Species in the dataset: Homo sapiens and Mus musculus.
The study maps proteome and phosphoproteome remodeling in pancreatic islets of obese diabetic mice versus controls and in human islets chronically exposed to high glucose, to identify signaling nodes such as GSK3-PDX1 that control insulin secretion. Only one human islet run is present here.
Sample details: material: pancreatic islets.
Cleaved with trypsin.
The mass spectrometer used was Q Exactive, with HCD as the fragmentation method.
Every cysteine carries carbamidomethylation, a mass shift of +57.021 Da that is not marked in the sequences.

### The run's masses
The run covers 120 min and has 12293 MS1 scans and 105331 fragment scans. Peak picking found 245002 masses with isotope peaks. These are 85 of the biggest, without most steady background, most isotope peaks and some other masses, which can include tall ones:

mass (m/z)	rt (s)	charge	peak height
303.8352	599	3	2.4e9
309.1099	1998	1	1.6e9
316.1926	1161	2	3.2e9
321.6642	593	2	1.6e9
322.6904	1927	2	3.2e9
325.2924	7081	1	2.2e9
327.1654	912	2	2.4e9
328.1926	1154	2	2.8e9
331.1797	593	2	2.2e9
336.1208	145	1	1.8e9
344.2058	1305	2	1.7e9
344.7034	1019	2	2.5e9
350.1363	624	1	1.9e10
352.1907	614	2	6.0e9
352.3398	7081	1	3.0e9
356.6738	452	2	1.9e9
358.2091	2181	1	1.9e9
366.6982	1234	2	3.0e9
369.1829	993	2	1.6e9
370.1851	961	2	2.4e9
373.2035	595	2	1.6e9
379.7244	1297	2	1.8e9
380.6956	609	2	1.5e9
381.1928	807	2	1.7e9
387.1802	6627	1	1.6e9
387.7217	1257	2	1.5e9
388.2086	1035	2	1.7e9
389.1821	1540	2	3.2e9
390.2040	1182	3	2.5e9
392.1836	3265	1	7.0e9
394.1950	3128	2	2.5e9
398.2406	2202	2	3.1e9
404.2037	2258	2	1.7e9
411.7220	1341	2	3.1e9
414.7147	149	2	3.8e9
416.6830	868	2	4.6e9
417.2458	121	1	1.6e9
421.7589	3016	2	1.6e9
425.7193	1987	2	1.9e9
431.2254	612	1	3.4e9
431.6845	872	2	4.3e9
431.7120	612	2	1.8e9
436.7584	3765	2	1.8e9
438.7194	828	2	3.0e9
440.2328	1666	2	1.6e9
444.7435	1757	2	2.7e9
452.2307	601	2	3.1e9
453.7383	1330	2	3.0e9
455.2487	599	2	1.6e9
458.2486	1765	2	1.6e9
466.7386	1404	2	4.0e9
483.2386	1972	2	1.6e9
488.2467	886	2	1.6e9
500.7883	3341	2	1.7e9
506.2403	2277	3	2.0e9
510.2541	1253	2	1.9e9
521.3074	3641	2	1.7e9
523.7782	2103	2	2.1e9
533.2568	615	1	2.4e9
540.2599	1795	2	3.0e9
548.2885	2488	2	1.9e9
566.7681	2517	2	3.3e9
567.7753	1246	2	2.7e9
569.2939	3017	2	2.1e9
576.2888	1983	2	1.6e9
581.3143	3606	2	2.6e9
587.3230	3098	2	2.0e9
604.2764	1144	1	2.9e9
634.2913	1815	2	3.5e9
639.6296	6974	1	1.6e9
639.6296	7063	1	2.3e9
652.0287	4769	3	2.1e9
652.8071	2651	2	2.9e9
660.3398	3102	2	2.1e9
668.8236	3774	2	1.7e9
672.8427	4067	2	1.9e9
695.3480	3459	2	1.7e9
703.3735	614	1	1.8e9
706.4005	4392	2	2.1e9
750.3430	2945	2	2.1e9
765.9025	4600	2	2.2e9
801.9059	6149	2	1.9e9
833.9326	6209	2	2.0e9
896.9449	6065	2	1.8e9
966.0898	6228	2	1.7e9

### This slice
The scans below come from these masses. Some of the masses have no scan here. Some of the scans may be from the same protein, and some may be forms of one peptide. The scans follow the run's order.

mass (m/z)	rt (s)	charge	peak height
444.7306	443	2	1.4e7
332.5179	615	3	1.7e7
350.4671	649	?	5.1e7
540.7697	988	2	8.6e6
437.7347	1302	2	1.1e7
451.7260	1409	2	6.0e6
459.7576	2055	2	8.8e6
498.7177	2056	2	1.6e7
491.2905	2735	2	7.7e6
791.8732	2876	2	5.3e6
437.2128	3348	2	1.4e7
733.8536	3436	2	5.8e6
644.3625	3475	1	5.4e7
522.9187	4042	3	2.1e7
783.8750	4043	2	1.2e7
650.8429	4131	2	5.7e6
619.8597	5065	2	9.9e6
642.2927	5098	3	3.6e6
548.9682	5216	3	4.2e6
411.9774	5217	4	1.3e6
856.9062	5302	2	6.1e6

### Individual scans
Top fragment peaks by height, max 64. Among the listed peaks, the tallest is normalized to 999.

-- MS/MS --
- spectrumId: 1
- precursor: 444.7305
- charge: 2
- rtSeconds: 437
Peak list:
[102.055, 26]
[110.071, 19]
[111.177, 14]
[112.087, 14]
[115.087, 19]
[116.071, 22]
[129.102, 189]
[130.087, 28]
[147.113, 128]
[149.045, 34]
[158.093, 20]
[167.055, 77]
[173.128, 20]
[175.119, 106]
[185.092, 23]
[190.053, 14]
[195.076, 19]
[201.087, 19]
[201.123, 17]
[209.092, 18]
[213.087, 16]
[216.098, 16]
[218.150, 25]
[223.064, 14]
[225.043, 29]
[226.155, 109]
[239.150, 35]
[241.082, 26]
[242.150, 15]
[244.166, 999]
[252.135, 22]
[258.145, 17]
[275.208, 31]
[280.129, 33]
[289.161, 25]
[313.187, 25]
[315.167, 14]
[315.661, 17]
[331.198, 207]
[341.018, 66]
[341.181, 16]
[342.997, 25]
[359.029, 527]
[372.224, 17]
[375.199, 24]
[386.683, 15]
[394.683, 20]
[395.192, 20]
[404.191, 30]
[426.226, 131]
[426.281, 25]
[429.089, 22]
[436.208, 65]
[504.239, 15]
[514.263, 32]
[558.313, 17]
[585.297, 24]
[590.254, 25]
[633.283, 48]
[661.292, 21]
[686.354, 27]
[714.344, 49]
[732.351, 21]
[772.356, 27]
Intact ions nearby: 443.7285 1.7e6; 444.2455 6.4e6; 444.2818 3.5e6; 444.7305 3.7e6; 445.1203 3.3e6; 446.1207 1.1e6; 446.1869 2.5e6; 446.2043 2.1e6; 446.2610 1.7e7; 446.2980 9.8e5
Likeliest peptide: VREEAER (fairly confident)
Protein: Ensconsin (MAP7, Q14244)
Fragment annotation: 175.119 (y1), 714.344 (b6), 633.283 (y5), 239.150 (b2-NH3), 514.263 (b4), 772.356 (y6-NH3), 102.055 (immonium E), 585.297 (b5), 375.199 (y3), 158.093 (y1-NH3), 395.192 (y6 2+), 504.239 (y4), 386.683 (y6-NH3 2+), 112.087 (immonium R-NH3)

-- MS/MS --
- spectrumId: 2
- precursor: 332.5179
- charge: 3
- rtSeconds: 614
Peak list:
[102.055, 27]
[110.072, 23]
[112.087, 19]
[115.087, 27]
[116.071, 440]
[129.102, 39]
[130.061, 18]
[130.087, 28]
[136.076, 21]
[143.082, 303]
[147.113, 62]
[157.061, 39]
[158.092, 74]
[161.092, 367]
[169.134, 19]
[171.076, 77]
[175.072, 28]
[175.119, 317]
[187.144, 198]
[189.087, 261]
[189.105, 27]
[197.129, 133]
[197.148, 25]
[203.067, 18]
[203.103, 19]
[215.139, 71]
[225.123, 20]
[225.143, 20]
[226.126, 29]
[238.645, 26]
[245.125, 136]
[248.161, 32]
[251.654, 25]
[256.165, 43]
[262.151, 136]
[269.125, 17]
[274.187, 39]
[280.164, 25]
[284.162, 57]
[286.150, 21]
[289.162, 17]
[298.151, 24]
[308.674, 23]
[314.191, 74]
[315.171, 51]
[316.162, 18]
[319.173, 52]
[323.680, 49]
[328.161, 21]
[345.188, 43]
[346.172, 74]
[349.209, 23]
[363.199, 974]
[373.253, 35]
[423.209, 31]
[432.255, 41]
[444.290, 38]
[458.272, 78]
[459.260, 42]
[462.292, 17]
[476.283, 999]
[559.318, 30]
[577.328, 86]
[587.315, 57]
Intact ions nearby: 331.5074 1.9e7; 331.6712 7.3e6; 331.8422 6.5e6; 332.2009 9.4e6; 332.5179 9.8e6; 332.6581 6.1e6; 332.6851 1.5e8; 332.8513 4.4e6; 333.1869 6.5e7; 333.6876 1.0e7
Likeliest peptide: ERHEAVVR (fairly confident)
Protein: Ensconsin (MAP7, Q14244)
Fragment annotation: 175.119 (y1), 158.092 (y1-NH3), 274.187 (y2), 444.290 (y4), 373.253 (y3), 423.209 (b3), 102.055 (a1), 110.072 (immonium H), 286.150 (b2), 112.087 (immonium R-NH3), 203.103 (b3-H2O 2+), 269.125 (b2-NH3)

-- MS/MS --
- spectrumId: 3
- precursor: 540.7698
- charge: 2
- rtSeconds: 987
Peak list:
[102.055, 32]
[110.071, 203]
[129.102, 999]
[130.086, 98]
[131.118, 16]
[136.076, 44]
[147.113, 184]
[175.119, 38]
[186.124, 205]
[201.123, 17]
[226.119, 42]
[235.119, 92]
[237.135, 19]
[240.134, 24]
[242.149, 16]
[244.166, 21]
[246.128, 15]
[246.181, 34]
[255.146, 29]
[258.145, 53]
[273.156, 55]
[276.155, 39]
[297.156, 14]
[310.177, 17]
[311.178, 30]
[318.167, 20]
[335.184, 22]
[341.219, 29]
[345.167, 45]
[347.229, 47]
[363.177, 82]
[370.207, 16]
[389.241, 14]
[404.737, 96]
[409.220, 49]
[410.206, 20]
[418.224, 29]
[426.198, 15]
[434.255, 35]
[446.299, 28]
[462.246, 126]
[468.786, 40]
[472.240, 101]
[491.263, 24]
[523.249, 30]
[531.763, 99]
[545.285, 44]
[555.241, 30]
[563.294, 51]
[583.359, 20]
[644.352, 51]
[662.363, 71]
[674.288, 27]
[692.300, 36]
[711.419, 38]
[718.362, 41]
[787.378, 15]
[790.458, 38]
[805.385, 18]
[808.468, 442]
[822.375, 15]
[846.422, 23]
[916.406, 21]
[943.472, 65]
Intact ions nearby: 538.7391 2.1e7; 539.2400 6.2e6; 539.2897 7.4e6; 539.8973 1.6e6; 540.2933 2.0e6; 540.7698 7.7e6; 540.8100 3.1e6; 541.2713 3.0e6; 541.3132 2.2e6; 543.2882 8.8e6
Likeliest peptide: HPQAEEIEK (confident)
Protein: Envoplakin (EVPL, Q92817)
Fragment annotation: 129.102 (y1-H2O), 110.071 (immonium H), 147.113 (y1), 472.240 (y8 2+), 531.763 (parent-H2O 2+), 130.086 (y1-NH3), 235.119 (b2), 363.177 (b3), 943.472 (y8), 258.145 (y2-H2O), 345.167 (b3-H2O), 718.362 (y6), 276.155 (y2), 692.300 (b6), 102.055 (immonium E), 555.241 (int PQAEE), 674.288 (b6-H2O), 846.422 (y7), 335.184 (a3), 805.385 (b7), 787.378 (b7-H2O), 426.198 (int PQAE), 389.241 (y3), 297.156 (int PQA)

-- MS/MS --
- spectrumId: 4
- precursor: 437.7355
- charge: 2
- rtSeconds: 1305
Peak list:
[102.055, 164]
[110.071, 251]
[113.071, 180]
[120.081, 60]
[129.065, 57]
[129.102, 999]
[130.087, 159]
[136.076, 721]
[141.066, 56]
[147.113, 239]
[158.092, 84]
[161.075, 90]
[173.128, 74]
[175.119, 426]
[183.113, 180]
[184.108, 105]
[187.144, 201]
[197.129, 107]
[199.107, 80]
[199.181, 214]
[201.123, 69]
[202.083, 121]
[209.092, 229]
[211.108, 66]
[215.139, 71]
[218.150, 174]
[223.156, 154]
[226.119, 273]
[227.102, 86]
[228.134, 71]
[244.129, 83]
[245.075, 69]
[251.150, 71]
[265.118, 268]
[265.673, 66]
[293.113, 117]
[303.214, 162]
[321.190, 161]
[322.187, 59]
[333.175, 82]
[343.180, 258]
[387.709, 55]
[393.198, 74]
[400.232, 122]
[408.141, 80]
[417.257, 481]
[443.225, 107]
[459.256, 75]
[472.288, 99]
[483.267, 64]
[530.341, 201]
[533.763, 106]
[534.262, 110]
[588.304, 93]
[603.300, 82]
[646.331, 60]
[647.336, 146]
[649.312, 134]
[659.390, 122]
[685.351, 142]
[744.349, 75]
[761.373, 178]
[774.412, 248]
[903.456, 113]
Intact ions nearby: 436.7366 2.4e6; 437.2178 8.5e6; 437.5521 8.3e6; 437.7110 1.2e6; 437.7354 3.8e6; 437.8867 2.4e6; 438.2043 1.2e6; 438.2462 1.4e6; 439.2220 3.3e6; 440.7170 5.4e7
Likeliest peptide: LNSNLDAK (fairly confident)
Protein: Envoplakin (EVPL, Q92817)
Fragment annotation: 129.102 (y1-H2O), 147.113 (y1), 761.373 (y7), 218.150 (y2), 130.087 (y1-NH3), 647.336 (y6), 333.175 (y3), 744.349 (y7-NH3), 228.134 (b2), 201.123 (y2-NH3), 211.108 (b2-NH3)

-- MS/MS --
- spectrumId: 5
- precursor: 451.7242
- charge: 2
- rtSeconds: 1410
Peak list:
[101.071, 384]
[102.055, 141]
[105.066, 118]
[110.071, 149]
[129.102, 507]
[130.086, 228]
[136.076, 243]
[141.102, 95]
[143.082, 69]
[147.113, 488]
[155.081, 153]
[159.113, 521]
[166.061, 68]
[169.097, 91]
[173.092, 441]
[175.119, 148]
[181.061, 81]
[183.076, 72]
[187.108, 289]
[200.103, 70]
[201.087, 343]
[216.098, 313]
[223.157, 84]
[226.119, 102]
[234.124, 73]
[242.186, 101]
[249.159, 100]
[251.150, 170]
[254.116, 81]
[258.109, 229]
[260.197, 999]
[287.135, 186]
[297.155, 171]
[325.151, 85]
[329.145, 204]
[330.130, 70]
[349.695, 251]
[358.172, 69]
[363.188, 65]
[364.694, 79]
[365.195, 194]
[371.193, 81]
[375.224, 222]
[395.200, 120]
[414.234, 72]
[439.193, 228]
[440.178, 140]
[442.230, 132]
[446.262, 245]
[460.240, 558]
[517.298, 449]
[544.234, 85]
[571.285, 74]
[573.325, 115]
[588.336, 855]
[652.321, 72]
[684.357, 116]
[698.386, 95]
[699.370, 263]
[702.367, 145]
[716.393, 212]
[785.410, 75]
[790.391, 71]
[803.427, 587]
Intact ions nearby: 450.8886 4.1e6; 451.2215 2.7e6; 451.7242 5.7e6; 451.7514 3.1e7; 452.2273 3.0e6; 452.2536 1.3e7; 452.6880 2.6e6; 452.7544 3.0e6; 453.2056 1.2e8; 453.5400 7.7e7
Likeliest peptide: AEELPSEK (fairly confident)
Protein: Cytoplasmic 60S subunit biogenesis factor ZNF622 (ZNF622, Q969S3)
Fragment annotation: 460.240 (y4), 129.102 (y1-H2O), 147.113 (y1), 173.092 (a2), 201.087 (b2), 130.086 (y1-NH3), 702.367 (y6), 102.055 (immonium E), 442.230 (y4-H2O), 684.357 (y6-H2O), 573.325 (y5), 183.076 (b2-H2O), 330.130 (b3), 363.188 (y3)

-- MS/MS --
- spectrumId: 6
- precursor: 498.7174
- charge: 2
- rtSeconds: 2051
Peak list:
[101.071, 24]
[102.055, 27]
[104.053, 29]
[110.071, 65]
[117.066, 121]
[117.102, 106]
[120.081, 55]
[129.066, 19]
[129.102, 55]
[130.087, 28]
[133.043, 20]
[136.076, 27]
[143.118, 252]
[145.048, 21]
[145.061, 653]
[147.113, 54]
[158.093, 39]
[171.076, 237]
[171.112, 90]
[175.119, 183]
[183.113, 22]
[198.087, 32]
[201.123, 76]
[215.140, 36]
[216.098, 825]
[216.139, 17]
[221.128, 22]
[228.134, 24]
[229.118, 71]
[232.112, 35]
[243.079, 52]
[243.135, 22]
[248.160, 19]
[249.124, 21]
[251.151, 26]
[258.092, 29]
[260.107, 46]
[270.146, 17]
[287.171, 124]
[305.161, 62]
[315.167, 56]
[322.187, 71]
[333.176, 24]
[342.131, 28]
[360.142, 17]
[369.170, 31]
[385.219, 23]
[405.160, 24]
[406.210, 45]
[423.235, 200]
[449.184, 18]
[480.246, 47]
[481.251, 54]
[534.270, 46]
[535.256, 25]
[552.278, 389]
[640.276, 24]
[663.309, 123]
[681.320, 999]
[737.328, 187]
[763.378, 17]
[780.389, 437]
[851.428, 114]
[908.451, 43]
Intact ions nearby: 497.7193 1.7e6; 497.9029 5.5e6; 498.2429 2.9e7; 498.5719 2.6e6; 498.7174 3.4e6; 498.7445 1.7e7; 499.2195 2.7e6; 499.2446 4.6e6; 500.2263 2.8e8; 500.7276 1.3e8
Likeliest peptide: VCPCFGEK (fairly confident)
Protein: Arylsulfatase L (ARSL, P51690)
Fragment annotation: 737.328 (y6), 315.167 (y3-H2O), 129.102 (y1-H2O), 120.081 (immonium F), 147.113 (y1), 480.246 (y4), 260.107 (b2), 232.112 (a2), 369.170 (y6 2+), 130.087 (y1-NH3), 102.055 (immonium E), 333.176 (y3), 640.276 (y5), 133.043 (immonium C(cam)), 449.184 (y7 2+)
Apparently also in the isolation window: SGAVEETFR, 2+, precursor 498.24. Ions: 145.061 (b2), 175.119 (y1), 216.098 (b3), 322.187 (y2), 423.235 (y3), 552.278 (y4), 681.320 (y5), 780.389 (y6), 851.428 (y7), 908.451 (y8)

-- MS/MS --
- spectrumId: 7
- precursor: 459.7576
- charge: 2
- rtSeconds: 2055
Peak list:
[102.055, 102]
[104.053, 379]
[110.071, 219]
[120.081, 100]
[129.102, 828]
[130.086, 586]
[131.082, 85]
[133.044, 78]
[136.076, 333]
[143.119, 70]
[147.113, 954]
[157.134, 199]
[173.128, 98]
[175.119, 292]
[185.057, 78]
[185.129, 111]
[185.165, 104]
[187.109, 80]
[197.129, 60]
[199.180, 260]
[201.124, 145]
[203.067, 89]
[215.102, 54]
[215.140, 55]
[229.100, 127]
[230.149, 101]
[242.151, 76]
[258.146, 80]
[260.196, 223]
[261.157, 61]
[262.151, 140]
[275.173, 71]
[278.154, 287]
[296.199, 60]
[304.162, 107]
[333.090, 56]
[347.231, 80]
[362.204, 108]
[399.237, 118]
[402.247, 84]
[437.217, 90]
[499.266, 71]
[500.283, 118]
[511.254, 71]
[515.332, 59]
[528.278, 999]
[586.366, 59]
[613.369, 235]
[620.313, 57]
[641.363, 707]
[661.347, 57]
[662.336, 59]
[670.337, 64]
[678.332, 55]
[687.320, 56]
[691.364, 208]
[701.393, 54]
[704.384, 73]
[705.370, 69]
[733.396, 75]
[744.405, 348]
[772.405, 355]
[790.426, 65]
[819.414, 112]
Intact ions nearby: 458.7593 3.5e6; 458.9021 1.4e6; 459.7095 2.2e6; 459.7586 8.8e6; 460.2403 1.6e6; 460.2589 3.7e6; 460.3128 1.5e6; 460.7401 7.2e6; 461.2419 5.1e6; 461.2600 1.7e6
Likeliest peptide: RLEEIMK (leaning) or RLEELMK (doubtful)
The I/L forms fit the peaks equally well.
Protein: Ensconsin (MAP7, Q14244) (or a close relative), if the peptide is right
Fragment annotation for the first candidate: 528.278 (b4), 147.113 (y1), 129.102 (y1-H2O), 641.363 (b5), 130.086 (y1-NH3), 104.053 (immonium M), 772.405 (b6), 744.405 (a6), 278.154 (y2), 613.369 (a5), 399.237 (b3), 500.283 (a4), 102.055 (immonium E), 511.254 (b4-NH3)

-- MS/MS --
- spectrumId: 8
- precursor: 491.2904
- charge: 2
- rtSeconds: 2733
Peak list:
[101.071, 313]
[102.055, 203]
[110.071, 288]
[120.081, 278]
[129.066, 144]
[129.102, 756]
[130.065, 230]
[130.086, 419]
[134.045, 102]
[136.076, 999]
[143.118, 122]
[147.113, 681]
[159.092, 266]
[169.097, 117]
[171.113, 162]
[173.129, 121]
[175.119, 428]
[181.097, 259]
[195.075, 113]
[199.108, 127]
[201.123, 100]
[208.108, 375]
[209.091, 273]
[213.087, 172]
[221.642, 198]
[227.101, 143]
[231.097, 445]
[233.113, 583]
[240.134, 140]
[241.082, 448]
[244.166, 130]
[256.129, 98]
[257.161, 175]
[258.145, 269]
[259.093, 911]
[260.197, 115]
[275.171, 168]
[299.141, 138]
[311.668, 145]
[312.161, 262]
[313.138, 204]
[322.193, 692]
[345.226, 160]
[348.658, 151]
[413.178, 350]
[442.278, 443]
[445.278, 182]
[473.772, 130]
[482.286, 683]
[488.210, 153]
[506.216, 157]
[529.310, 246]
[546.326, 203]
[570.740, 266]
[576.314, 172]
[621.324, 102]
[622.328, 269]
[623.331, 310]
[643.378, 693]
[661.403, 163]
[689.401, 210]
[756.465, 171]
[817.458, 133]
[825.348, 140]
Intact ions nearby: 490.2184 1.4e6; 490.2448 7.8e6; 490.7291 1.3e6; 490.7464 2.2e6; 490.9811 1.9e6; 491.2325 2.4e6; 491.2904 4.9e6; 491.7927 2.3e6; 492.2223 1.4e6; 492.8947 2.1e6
Likeliest peptide: QPLPTGLQK (confident)
Protein: Vacuolar protein sorting-associated protein 33A (VPS33A, Q96AX1)
Fragment annotation: 129.102 (y1-H2O), 643.378 (y6), 322.193 (y6 2+), 482.286 (parent-H2O 2+), 147.113 (y1), 130.086 (y1-NH3), 208.108 (b2-H2O), 101.071 (a1), 209.091 (b2-NH3), 258.145 (y2-NH3), 689.401 (b7-H2O), 546.326 (y5), 445.278 (y4), 257.161 (y2-H2O), 576.314 (b6-H2O), 756.465 (y7), 275.171 (y2), 817.458 (b8-H2O), 256.129 (int PTG)

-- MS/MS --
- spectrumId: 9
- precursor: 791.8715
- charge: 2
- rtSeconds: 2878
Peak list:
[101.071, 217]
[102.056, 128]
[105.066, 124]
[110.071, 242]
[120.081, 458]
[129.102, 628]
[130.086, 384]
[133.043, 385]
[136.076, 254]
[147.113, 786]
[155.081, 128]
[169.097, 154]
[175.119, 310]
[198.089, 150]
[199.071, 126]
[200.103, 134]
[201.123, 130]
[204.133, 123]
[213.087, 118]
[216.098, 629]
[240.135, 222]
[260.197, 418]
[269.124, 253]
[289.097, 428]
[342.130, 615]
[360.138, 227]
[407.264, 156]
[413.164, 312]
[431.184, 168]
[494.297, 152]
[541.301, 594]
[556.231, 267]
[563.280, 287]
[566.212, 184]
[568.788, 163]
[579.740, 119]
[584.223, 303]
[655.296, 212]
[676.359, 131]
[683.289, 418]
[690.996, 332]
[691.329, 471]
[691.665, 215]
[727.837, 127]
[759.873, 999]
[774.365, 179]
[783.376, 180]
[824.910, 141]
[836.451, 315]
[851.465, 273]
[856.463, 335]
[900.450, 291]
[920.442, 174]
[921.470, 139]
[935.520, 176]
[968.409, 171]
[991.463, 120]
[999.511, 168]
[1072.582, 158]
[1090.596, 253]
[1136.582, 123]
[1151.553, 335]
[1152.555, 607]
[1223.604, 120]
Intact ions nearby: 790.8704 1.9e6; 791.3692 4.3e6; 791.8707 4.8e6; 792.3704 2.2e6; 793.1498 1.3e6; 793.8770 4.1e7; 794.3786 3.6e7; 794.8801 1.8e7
Likeliest peptide: GACASHVSTM(ox)ASFLK (confident)
Protein: Drebrin-like protein (DBNL, Q9UJU6)
Fragment annotation: 759.873 (parent-CH4SO 2+), 147.113 (y1), 129.102 (y1-H2O), 120.081 (immonium F), 289.097 (b3), 683.289 (b7), 260.197 (y2), 133.043 (immonium C(cam)), 130.086 (y1-NH3), 836.451 (y8-CH4SO), 584.223 (b6), 900.450 (y8), 556.231 (a6), 110.071 (immonium H), 360.138 (b4), 101.071 (a2), 655.296 (a7), 566.212 (b6-H2O), 935.520 (y9-CH4SO), 999.511 (y9), 568.788 (y10 2+), 1072.582 (y10-CH4SO), 407.264 (y3), 494.297 (y4), 727.837 (y13 2+), 1136.582 (y10), 1223.604 (y11), 579.740 (b12-H2O 2+)

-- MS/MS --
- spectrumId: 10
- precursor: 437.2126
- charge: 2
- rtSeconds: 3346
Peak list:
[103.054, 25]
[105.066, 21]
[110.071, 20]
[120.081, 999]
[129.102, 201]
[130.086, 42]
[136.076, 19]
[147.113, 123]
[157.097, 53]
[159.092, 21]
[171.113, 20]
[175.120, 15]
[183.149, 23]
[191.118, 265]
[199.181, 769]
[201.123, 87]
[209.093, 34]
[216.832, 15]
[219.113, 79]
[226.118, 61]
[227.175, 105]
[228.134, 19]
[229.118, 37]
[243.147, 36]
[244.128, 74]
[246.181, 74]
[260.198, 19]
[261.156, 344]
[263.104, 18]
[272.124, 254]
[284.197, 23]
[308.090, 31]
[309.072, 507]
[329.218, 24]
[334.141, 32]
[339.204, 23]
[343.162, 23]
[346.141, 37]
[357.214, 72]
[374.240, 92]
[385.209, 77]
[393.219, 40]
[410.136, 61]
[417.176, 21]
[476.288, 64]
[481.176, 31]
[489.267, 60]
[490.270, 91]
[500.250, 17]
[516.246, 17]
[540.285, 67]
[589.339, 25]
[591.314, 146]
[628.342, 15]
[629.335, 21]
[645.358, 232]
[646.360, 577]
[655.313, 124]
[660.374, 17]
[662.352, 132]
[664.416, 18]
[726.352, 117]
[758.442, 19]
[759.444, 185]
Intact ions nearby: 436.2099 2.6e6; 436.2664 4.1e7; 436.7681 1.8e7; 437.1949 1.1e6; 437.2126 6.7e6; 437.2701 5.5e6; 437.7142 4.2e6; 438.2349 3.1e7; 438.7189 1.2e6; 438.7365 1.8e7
Likeliest peptide: FADFM(ox)VK (confident)
Protein: Glycine--tRNA ligase (GARS1, P41250)
Fragment annotation: 120.081 (immonium F), 191.118 (a2), 129.102 (y1-H2O), 591.314 (y5-CH4SO), 662.352 (y6-CH4SO), 655.313 (y5), 147.113 (y1), 726.352 (y6), 219.113 (b2), 246.181 (y2), 540.285 (y4), 476.288 (y4-CH4SO), 410.136 (int DFM(ox)), 130.086 (y1-NH3), 393.219 (y3), 334.141 (b3), 481.176 (int ADFM(ox)), 329.218 (y3-CH4SO)
Apparently also in the isolation window: IIGVDINK, 2+, precursor 436.27. Ions: 227.175 (b2), 261.156 (y2), 284.197 (b3), 374.240 (y3), 489.267 (y4), 645.358 (y6), 758.442 (y7)

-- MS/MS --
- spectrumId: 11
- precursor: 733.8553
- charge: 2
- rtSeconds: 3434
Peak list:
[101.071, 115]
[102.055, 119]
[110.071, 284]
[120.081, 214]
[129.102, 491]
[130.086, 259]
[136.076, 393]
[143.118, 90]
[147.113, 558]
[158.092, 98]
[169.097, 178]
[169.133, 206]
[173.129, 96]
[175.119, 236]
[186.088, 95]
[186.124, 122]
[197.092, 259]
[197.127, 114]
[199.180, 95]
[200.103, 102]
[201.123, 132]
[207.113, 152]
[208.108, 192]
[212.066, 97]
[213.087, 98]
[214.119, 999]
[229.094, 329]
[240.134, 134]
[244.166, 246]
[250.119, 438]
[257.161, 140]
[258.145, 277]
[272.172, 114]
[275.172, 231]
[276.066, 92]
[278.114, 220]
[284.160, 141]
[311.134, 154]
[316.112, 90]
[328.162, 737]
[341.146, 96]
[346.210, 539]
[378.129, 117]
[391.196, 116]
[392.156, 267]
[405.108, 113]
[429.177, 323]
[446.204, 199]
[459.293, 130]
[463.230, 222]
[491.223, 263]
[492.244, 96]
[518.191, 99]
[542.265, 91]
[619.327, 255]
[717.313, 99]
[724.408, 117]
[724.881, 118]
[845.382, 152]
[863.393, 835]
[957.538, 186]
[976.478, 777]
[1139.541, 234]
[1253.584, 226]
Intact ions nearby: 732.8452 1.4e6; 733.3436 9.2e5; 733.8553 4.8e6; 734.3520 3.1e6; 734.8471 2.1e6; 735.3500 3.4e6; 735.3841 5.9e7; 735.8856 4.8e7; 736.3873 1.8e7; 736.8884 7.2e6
Likeliest peptide: VNNYIEDCIAQK (fairly confident)
Protein: Vacuolar protein sorting-associated protein 33A (VPS33A, Q96AX1)
Fragment annotation: 214.119 (b2), 863.393 (y7), 976.478 (y8), 328.162 (b3), 147.113 (y1), 346.210 (y3), 129.102 (y1-H2O), 250.119 (int NY-CO), 136.076 (immonium Y), 229.094 (int NN), 258.145 (y2-NH3), 392.156 (int NNY), 491.223 (b4), 197.092 (b2-NH3), 130.086 (y1-NH3), 619.327 (y5), 1139.541 (y9), 275.172 (y2), 1253.584 (y10), 463.230 (a4), 278.114 (int NY), 311.134 (b3-NH3), 845.382 (y7-H2O), 257.161 (y2-H2O), 459.293 (y4), 186.124 (a2), 102.055 (immonium E), 391.196 (int NYI), 101.071 (immonium Q), 405.108 (int EDC), 200.103 (int AQ), 518.191 (int IEDC), 276.066 (int DC)

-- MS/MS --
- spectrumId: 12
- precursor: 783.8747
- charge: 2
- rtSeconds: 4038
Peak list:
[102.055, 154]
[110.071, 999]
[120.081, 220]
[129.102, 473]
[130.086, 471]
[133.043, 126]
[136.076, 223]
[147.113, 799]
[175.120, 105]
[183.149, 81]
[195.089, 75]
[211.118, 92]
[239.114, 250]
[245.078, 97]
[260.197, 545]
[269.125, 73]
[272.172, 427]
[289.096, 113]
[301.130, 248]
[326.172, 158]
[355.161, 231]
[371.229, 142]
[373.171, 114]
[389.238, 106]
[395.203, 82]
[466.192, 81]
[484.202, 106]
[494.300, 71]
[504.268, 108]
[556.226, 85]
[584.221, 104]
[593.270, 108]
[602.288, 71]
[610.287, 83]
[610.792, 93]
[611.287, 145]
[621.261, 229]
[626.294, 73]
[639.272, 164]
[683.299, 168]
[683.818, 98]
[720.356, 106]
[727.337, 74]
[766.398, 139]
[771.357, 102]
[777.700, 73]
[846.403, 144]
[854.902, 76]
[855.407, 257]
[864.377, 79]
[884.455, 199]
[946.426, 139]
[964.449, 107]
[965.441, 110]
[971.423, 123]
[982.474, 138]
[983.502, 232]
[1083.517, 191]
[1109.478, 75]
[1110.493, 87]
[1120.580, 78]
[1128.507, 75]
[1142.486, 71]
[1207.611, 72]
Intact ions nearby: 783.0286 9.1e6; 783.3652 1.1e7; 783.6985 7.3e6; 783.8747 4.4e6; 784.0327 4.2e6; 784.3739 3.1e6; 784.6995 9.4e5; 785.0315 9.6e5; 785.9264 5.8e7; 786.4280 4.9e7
Against scan 9, the neutral mass is about 15.99 Da lighter. Shared peaks include scan 9's b3, b6, b7, y1, y2 and y4. Shifted by that mass: scan 9's y8 to 884.455, y10 to 1120.580, y11 to 1207.611.
Likeliest peptide: GACASHVSTMASFLK (confident)
Protein: Drebrin-like protein (DBNL, Q9UJU6)
Fragment annotation: 110.071 (immonium H), 147.113 (y1), 260.197 (y2), 129.102 (y1-H2O), 130.086 (y1-NH3), 120.081 (immonium F), 884.455 (y8), 683.299 (b7), 133.043 (immonium C(cam)), 289.096 (b3), 584.221 (b6), 556.226 (a6), 395.203 (int ASHV), 1120.580 (y10), 1207.611 (y11), 1142.486 (b12-H2O), 494.300 (y4)

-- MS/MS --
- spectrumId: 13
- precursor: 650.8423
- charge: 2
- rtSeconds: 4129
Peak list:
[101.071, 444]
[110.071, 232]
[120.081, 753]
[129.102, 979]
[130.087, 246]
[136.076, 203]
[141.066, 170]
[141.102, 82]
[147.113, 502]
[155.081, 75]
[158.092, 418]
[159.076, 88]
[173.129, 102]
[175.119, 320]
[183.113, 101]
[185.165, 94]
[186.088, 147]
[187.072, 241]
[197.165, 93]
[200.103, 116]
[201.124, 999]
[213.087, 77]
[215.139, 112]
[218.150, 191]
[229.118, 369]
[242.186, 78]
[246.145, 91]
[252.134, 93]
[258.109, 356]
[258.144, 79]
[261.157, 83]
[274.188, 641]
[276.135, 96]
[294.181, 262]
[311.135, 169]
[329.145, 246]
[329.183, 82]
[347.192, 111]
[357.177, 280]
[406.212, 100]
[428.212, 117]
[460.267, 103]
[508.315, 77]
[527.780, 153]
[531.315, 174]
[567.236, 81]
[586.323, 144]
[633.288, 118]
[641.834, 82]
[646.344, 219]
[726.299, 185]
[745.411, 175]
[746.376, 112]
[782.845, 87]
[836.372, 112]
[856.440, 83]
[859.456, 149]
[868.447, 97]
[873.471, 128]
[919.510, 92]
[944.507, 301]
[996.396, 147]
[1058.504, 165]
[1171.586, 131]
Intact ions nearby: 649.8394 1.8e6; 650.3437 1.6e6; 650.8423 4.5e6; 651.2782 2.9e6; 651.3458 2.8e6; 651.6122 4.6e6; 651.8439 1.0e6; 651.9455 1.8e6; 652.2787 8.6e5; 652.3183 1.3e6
Likeliest peptide: DAAAILLDEQNK (confident)
Protein: Zinc finger matrin-type protein 5 (ZMAT5, Q9UDW3)
Fragment annotation: 129.102 (y1-H2O), 147.113 (y1), 101.071 (immonium Q), 258.109 (b3), 130.087 (y1-NH3), 329.145 (b4), 187.072 (b2), 311.135 (b4-H2O), 859.456 (y7), 633.288 (y5), 746.376 (y6), 159.076 (a2), 261.157 (y2), 641.834 (parent-H2O 2+)

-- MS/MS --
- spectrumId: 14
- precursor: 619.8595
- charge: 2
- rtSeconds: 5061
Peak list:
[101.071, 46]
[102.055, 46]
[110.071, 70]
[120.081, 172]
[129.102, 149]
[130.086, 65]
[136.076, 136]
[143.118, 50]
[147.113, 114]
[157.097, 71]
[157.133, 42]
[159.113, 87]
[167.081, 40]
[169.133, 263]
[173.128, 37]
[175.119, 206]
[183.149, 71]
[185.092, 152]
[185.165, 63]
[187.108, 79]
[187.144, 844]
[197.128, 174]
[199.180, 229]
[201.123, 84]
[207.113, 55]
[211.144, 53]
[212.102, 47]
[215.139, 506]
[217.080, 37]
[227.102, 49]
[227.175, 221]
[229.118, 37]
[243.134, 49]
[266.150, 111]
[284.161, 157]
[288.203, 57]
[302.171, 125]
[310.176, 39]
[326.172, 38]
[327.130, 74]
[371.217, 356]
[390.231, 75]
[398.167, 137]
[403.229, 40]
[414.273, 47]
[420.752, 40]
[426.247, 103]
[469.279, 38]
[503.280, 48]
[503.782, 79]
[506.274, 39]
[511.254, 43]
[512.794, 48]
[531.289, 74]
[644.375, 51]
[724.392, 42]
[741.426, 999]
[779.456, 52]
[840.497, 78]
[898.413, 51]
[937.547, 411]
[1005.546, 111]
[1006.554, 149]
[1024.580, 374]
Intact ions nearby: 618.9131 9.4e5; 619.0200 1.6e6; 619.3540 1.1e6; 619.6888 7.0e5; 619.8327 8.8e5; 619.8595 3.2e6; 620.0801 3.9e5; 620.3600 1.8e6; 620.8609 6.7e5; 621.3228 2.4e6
Likeliest peptide: TLSPVPLQLDR (confident)
Protein: Arylsulfatase L (ARSL, P51690)
Fragment annotation: 741.426 (y6), 187.144 (a2), 215.139 (b2), 937.547 (y8), 1024.580 (y9), 371.217 (y6 2+), 175.119 (y1), 197.128 (b2-H2O), 284.161 (b3-H2O), 185.092 (int SP), 302.171 (b3), 201.123 (int LS), 840.497 (y7), 531.289 (y4), 157.097 (int SP-CO), 183.149 (int PL-CO), 211.144 (int PL), 644.375 (y5), 512.794 (y9 2+), 101.071 (immonium Q), 167.081 (int SP-H2O), 420.752 (y7 2+), 403.229 (y3), 469.279 (y8 2+), 173.128 (int LS-CO), 229.118 (int LD)

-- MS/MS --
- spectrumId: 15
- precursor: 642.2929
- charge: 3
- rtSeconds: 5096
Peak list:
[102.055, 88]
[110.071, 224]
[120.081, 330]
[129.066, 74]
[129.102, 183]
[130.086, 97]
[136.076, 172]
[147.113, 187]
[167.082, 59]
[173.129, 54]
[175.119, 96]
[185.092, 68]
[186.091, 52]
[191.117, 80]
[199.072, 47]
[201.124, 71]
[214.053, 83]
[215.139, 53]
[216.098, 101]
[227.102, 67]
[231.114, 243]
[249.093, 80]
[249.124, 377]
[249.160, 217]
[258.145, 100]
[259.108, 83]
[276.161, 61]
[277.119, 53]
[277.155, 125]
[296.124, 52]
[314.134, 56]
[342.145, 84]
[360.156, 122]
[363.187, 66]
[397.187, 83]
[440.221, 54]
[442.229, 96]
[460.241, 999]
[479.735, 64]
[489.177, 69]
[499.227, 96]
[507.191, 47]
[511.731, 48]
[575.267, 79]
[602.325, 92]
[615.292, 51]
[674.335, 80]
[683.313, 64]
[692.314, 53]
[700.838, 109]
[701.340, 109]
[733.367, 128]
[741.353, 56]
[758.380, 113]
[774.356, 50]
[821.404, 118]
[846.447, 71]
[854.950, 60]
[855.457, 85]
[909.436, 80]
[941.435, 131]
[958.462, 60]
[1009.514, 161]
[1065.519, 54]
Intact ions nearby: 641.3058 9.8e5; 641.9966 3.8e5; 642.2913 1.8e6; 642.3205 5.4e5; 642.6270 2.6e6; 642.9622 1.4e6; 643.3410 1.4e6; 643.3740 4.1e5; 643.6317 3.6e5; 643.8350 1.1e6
Likeliest peptide: EFTM(ox)AEIEHFVDPSEK (confident)
Protein: Glycine--tRNA ligase (GARS1, P41250)
Fragment annotation: 460.241 (y4), 249.124 (a2), 120.081 (immonium F), 110.071 (immonium H), 147.113 (y1), 129.102 (y1-H2O), 941.435 (y8-NH3), 360.156 (b3-H2O), 821.404 (y7), 700.838 (y12 2+), 701.340 (y12 2+ 13C), 258.145 (y2-H2O), 130.086 (y1-NH3), 442.229 (y4-H2O), 499.227 (int HFVD), 102.055 (a1), 259.108 (b2-H2O), 249.093 (int TM(ox)), 674.335 (y6), 575.267 (y5), 185.092 (int PS), 363.187 (y3), 479.735 (y8 2+), 958.462 (y8), 167.082 (int PS-H2O), 314.134 (int PSE), 277.119 (b2), 296.124 (int PSE-H2O), 774.356 (y13 2+), 507.191 (b4-H2O)

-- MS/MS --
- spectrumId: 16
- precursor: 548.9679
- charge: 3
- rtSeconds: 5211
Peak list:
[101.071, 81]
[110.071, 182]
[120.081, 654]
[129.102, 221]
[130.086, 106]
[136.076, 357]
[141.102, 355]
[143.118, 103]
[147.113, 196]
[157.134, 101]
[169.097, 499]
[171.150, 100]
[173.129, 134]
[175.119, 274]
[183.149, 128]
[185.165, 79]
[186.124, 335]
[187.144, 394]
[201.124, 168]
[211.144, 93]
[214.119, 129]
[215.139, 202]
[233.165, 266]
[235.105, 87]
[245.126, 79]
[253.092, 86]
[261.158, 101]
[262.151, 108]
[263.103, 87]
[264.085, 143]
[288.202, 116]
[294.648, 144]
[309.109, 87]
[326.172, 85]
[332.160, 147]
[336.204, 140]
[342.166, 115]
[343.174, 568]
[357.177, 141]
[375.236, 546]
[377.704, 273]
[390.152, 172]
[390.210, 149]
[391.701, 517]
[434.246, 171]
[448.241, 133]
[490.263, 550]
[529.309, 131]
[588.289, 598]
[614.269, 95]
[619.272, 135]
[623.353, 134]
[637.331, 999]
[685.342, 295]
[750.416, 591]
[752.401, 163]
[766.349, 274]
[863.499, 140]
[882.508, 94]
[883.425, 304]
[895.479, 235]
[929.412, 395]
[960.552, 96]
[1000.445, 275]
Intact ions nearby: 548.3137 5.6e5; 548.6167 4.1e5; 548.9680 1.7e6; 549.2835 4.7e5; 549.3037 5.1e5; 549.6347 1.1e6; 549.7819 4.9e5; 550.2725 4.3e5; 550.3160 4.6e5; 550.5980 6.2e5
Likeliest peptide: VVHHDPPLLFDLSR (confident)
Protein: Arylsulfatase L (ARSL, P51690)
Fragment annotation: 637.331 (y5), 120.081 (immonium F), 588.289 (b5), 750.416 (y6), 343.174 (b6 2+), 490.263 (y4), 375.236 (y3), 391.701 (b7 2+), 685.342 (b6), 175.119 (y1), 233.165 (int LF-CO), 895.479 (b8), 110.071 (immonium H), 390.152 (int HHD), 201.124 (int LS), 294.648 (b5 2+), 863.499 (y7), 336.204 (b3), 173.129 (int LS-CO), 448.241 (b8 2+), 529.309 (y9 2+), 183.149 (int PL-CO), 262.151 (y2), 261.158 (int LF), 171.150 (a2), 960.552 (y8), 211.144 (int PL), 263.103 (int FD), 253.092 (int HD), 245.126 (y2-NH3)

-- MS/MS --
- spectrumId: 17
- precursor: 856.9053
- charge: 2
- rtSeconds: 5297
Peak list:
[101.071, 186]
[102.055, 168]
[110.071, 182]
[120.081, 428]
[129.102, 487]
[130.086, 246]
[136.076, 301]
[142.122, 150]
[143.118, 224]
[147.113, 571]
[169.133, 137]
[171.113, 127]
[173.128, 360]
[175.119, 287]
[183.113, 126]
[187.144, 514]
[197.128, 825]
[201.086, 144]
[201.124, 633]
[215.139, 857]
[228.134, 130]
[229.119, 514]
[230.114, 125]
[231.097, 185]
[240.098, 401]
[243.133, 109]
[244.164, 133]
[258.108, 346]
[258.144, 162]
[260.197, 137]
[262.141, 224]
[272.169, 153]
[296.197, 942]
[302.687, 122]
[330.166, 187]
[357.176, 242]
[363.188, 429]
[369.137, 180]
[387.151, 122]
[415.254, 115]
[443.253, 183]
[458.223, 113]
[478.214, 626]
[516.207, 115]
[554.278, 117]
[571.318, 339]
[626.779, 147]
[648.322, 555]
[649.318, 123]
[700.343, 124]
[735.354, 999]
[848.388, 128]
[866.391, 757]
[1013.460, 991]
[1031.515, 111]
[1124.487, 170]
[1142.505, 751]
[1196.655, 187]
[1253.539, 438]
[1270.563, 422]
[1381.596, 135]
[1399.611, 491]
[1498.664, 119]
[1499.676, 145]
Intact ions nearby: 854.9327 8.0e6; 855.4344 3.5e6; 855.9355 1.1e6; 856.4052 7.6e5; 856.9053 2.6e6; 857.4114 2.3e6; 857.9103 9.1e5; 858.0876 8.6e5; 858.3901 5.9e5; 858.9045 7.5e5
Likeliest peptide: LTVEQEFMSGIDTDK (confident)
Protein: Vacuolar protein sorting-associated protein 33A (VPS33A, Q96AX1)
Fragment annotation: 735.354 (y7), 1013.460 (y9), 296.197 (b3-H2O), 215.139 (b2), 197.128 (b2-H2O), 866.391 (y8), 1142.505 (y10), 201.124 (int TV), 478.214 (y4), 147.113 (y1), 648.322 (y6), 229.119 (int VE), 187.144 (a2), 1399.611 (y12), 129.102 (y1-H2O), 1253.539 (y11-NH3), 363.188 (y3), 120.081 (immonium F), 1270.563 (y11), 240.098 (int EQ-H2O), 173.128 (int TV-CO), 258.108 (int EQ), 571.318 (b5), 130.086 (y1-NH3), 357.176 (int VEQ), 262.141 (y2), 143.118 (int GI-CO), 330.166 (int TVE), 101.071 (immonium Q), 443.253 (b4), 1124.487 (y10-H2O), 102.055 (immonium E), 258.144 (int SGI), 626.779 (y11-H2O 2+), 1499.676 (y13 13C), 1381.596 (y12-H2O), 848.388 (parent-NH3 2+), 171.113 (int GI), 183.113 (int TV-H2O), 230.114 (int EQ-CO), 700.343 (b6), 387.151 (int EQE), 1498.664 (y13), 554.278 (b5-NH3), 415.254 (a4), 458.223 (int TVEQ)

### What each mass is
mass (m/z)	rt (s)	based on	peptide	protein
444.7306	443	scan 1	VREEAER	MAP7
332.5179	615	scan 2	ERHEAVVR	MAP7
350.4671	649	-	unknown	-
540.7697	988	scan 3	HPQAEEIEK	EVPL
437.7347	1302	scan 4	LNSNLDAK	EVPL
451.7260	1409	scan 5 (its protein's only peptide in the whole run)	AEELPSEK	ZNF622 (rests on one peptide)
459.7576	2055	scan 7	RLEEIMK (uncertain)	MAP7 (or a close relative), if the peptide is right
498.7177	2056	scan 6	VCPCFGEK	ARSL
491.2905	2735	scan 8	QPLPTGLQK	VPS33A
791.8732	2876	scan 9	GACASHVSTM(ox)ASFLK	DBNL
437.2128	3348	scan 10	FADFM(ox)VK	GARS1
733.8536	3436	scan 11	VNNYIEDCIAQK	VPS33A
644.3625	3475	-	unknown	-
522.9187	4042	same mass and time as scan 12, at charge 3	GACASHVSTMASFLK	DBNL
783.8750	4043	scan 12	GACASHVSTMASFLK	DBNL
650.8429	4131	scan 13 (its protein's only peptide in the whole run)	DAAAILLDEQNK	ZMAT5 (rests on one peptide)
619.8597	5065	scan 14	TLSPVPLQLDR	ARSL
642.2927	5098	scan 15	EFTM(ox)AEIEHFVDPSEK	GARS1
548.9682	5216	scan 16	VVHHDPPLLFDLSR	ARSL
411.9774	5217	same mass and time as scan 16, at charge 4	VVHHDPPLLFDLSR	ARSL
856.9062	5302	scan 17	LTVEQEFMSGIDTDK	VPS33A

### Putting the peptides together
- Scans 1 and 2: 2 peptides of Ensconsin (MAP7, Q14244). These scans cover residues 137-144 and 574-580 of its 749 residues. Scan 7 may belong here too.
- Scans 3 and 4: 2 peptides of Envoplakin (EVPL, Q92817). These scans cover residues 109-117 and 352-359 of its 2033 residues.
- Scans 6, 14 and 16: 3 peptides of Arylsulfatase L (ARSL, P51690). These scans cover residues 497-518 and 551-561 of its 589 residues.
- Scans 8, 11 and 17: 3 peptides of Vacuolar protein sorting-associated protein 33A (VPS33A, Q96AX1). These scans cover residues 374-400 and 527-535 of its 596 residues.
- Scans 10 and 15: 2 peptides of Glycine--tRNA ligase (GARS1, P41250). These scans cover residues 198-204 and 345-360 of its 739 residues.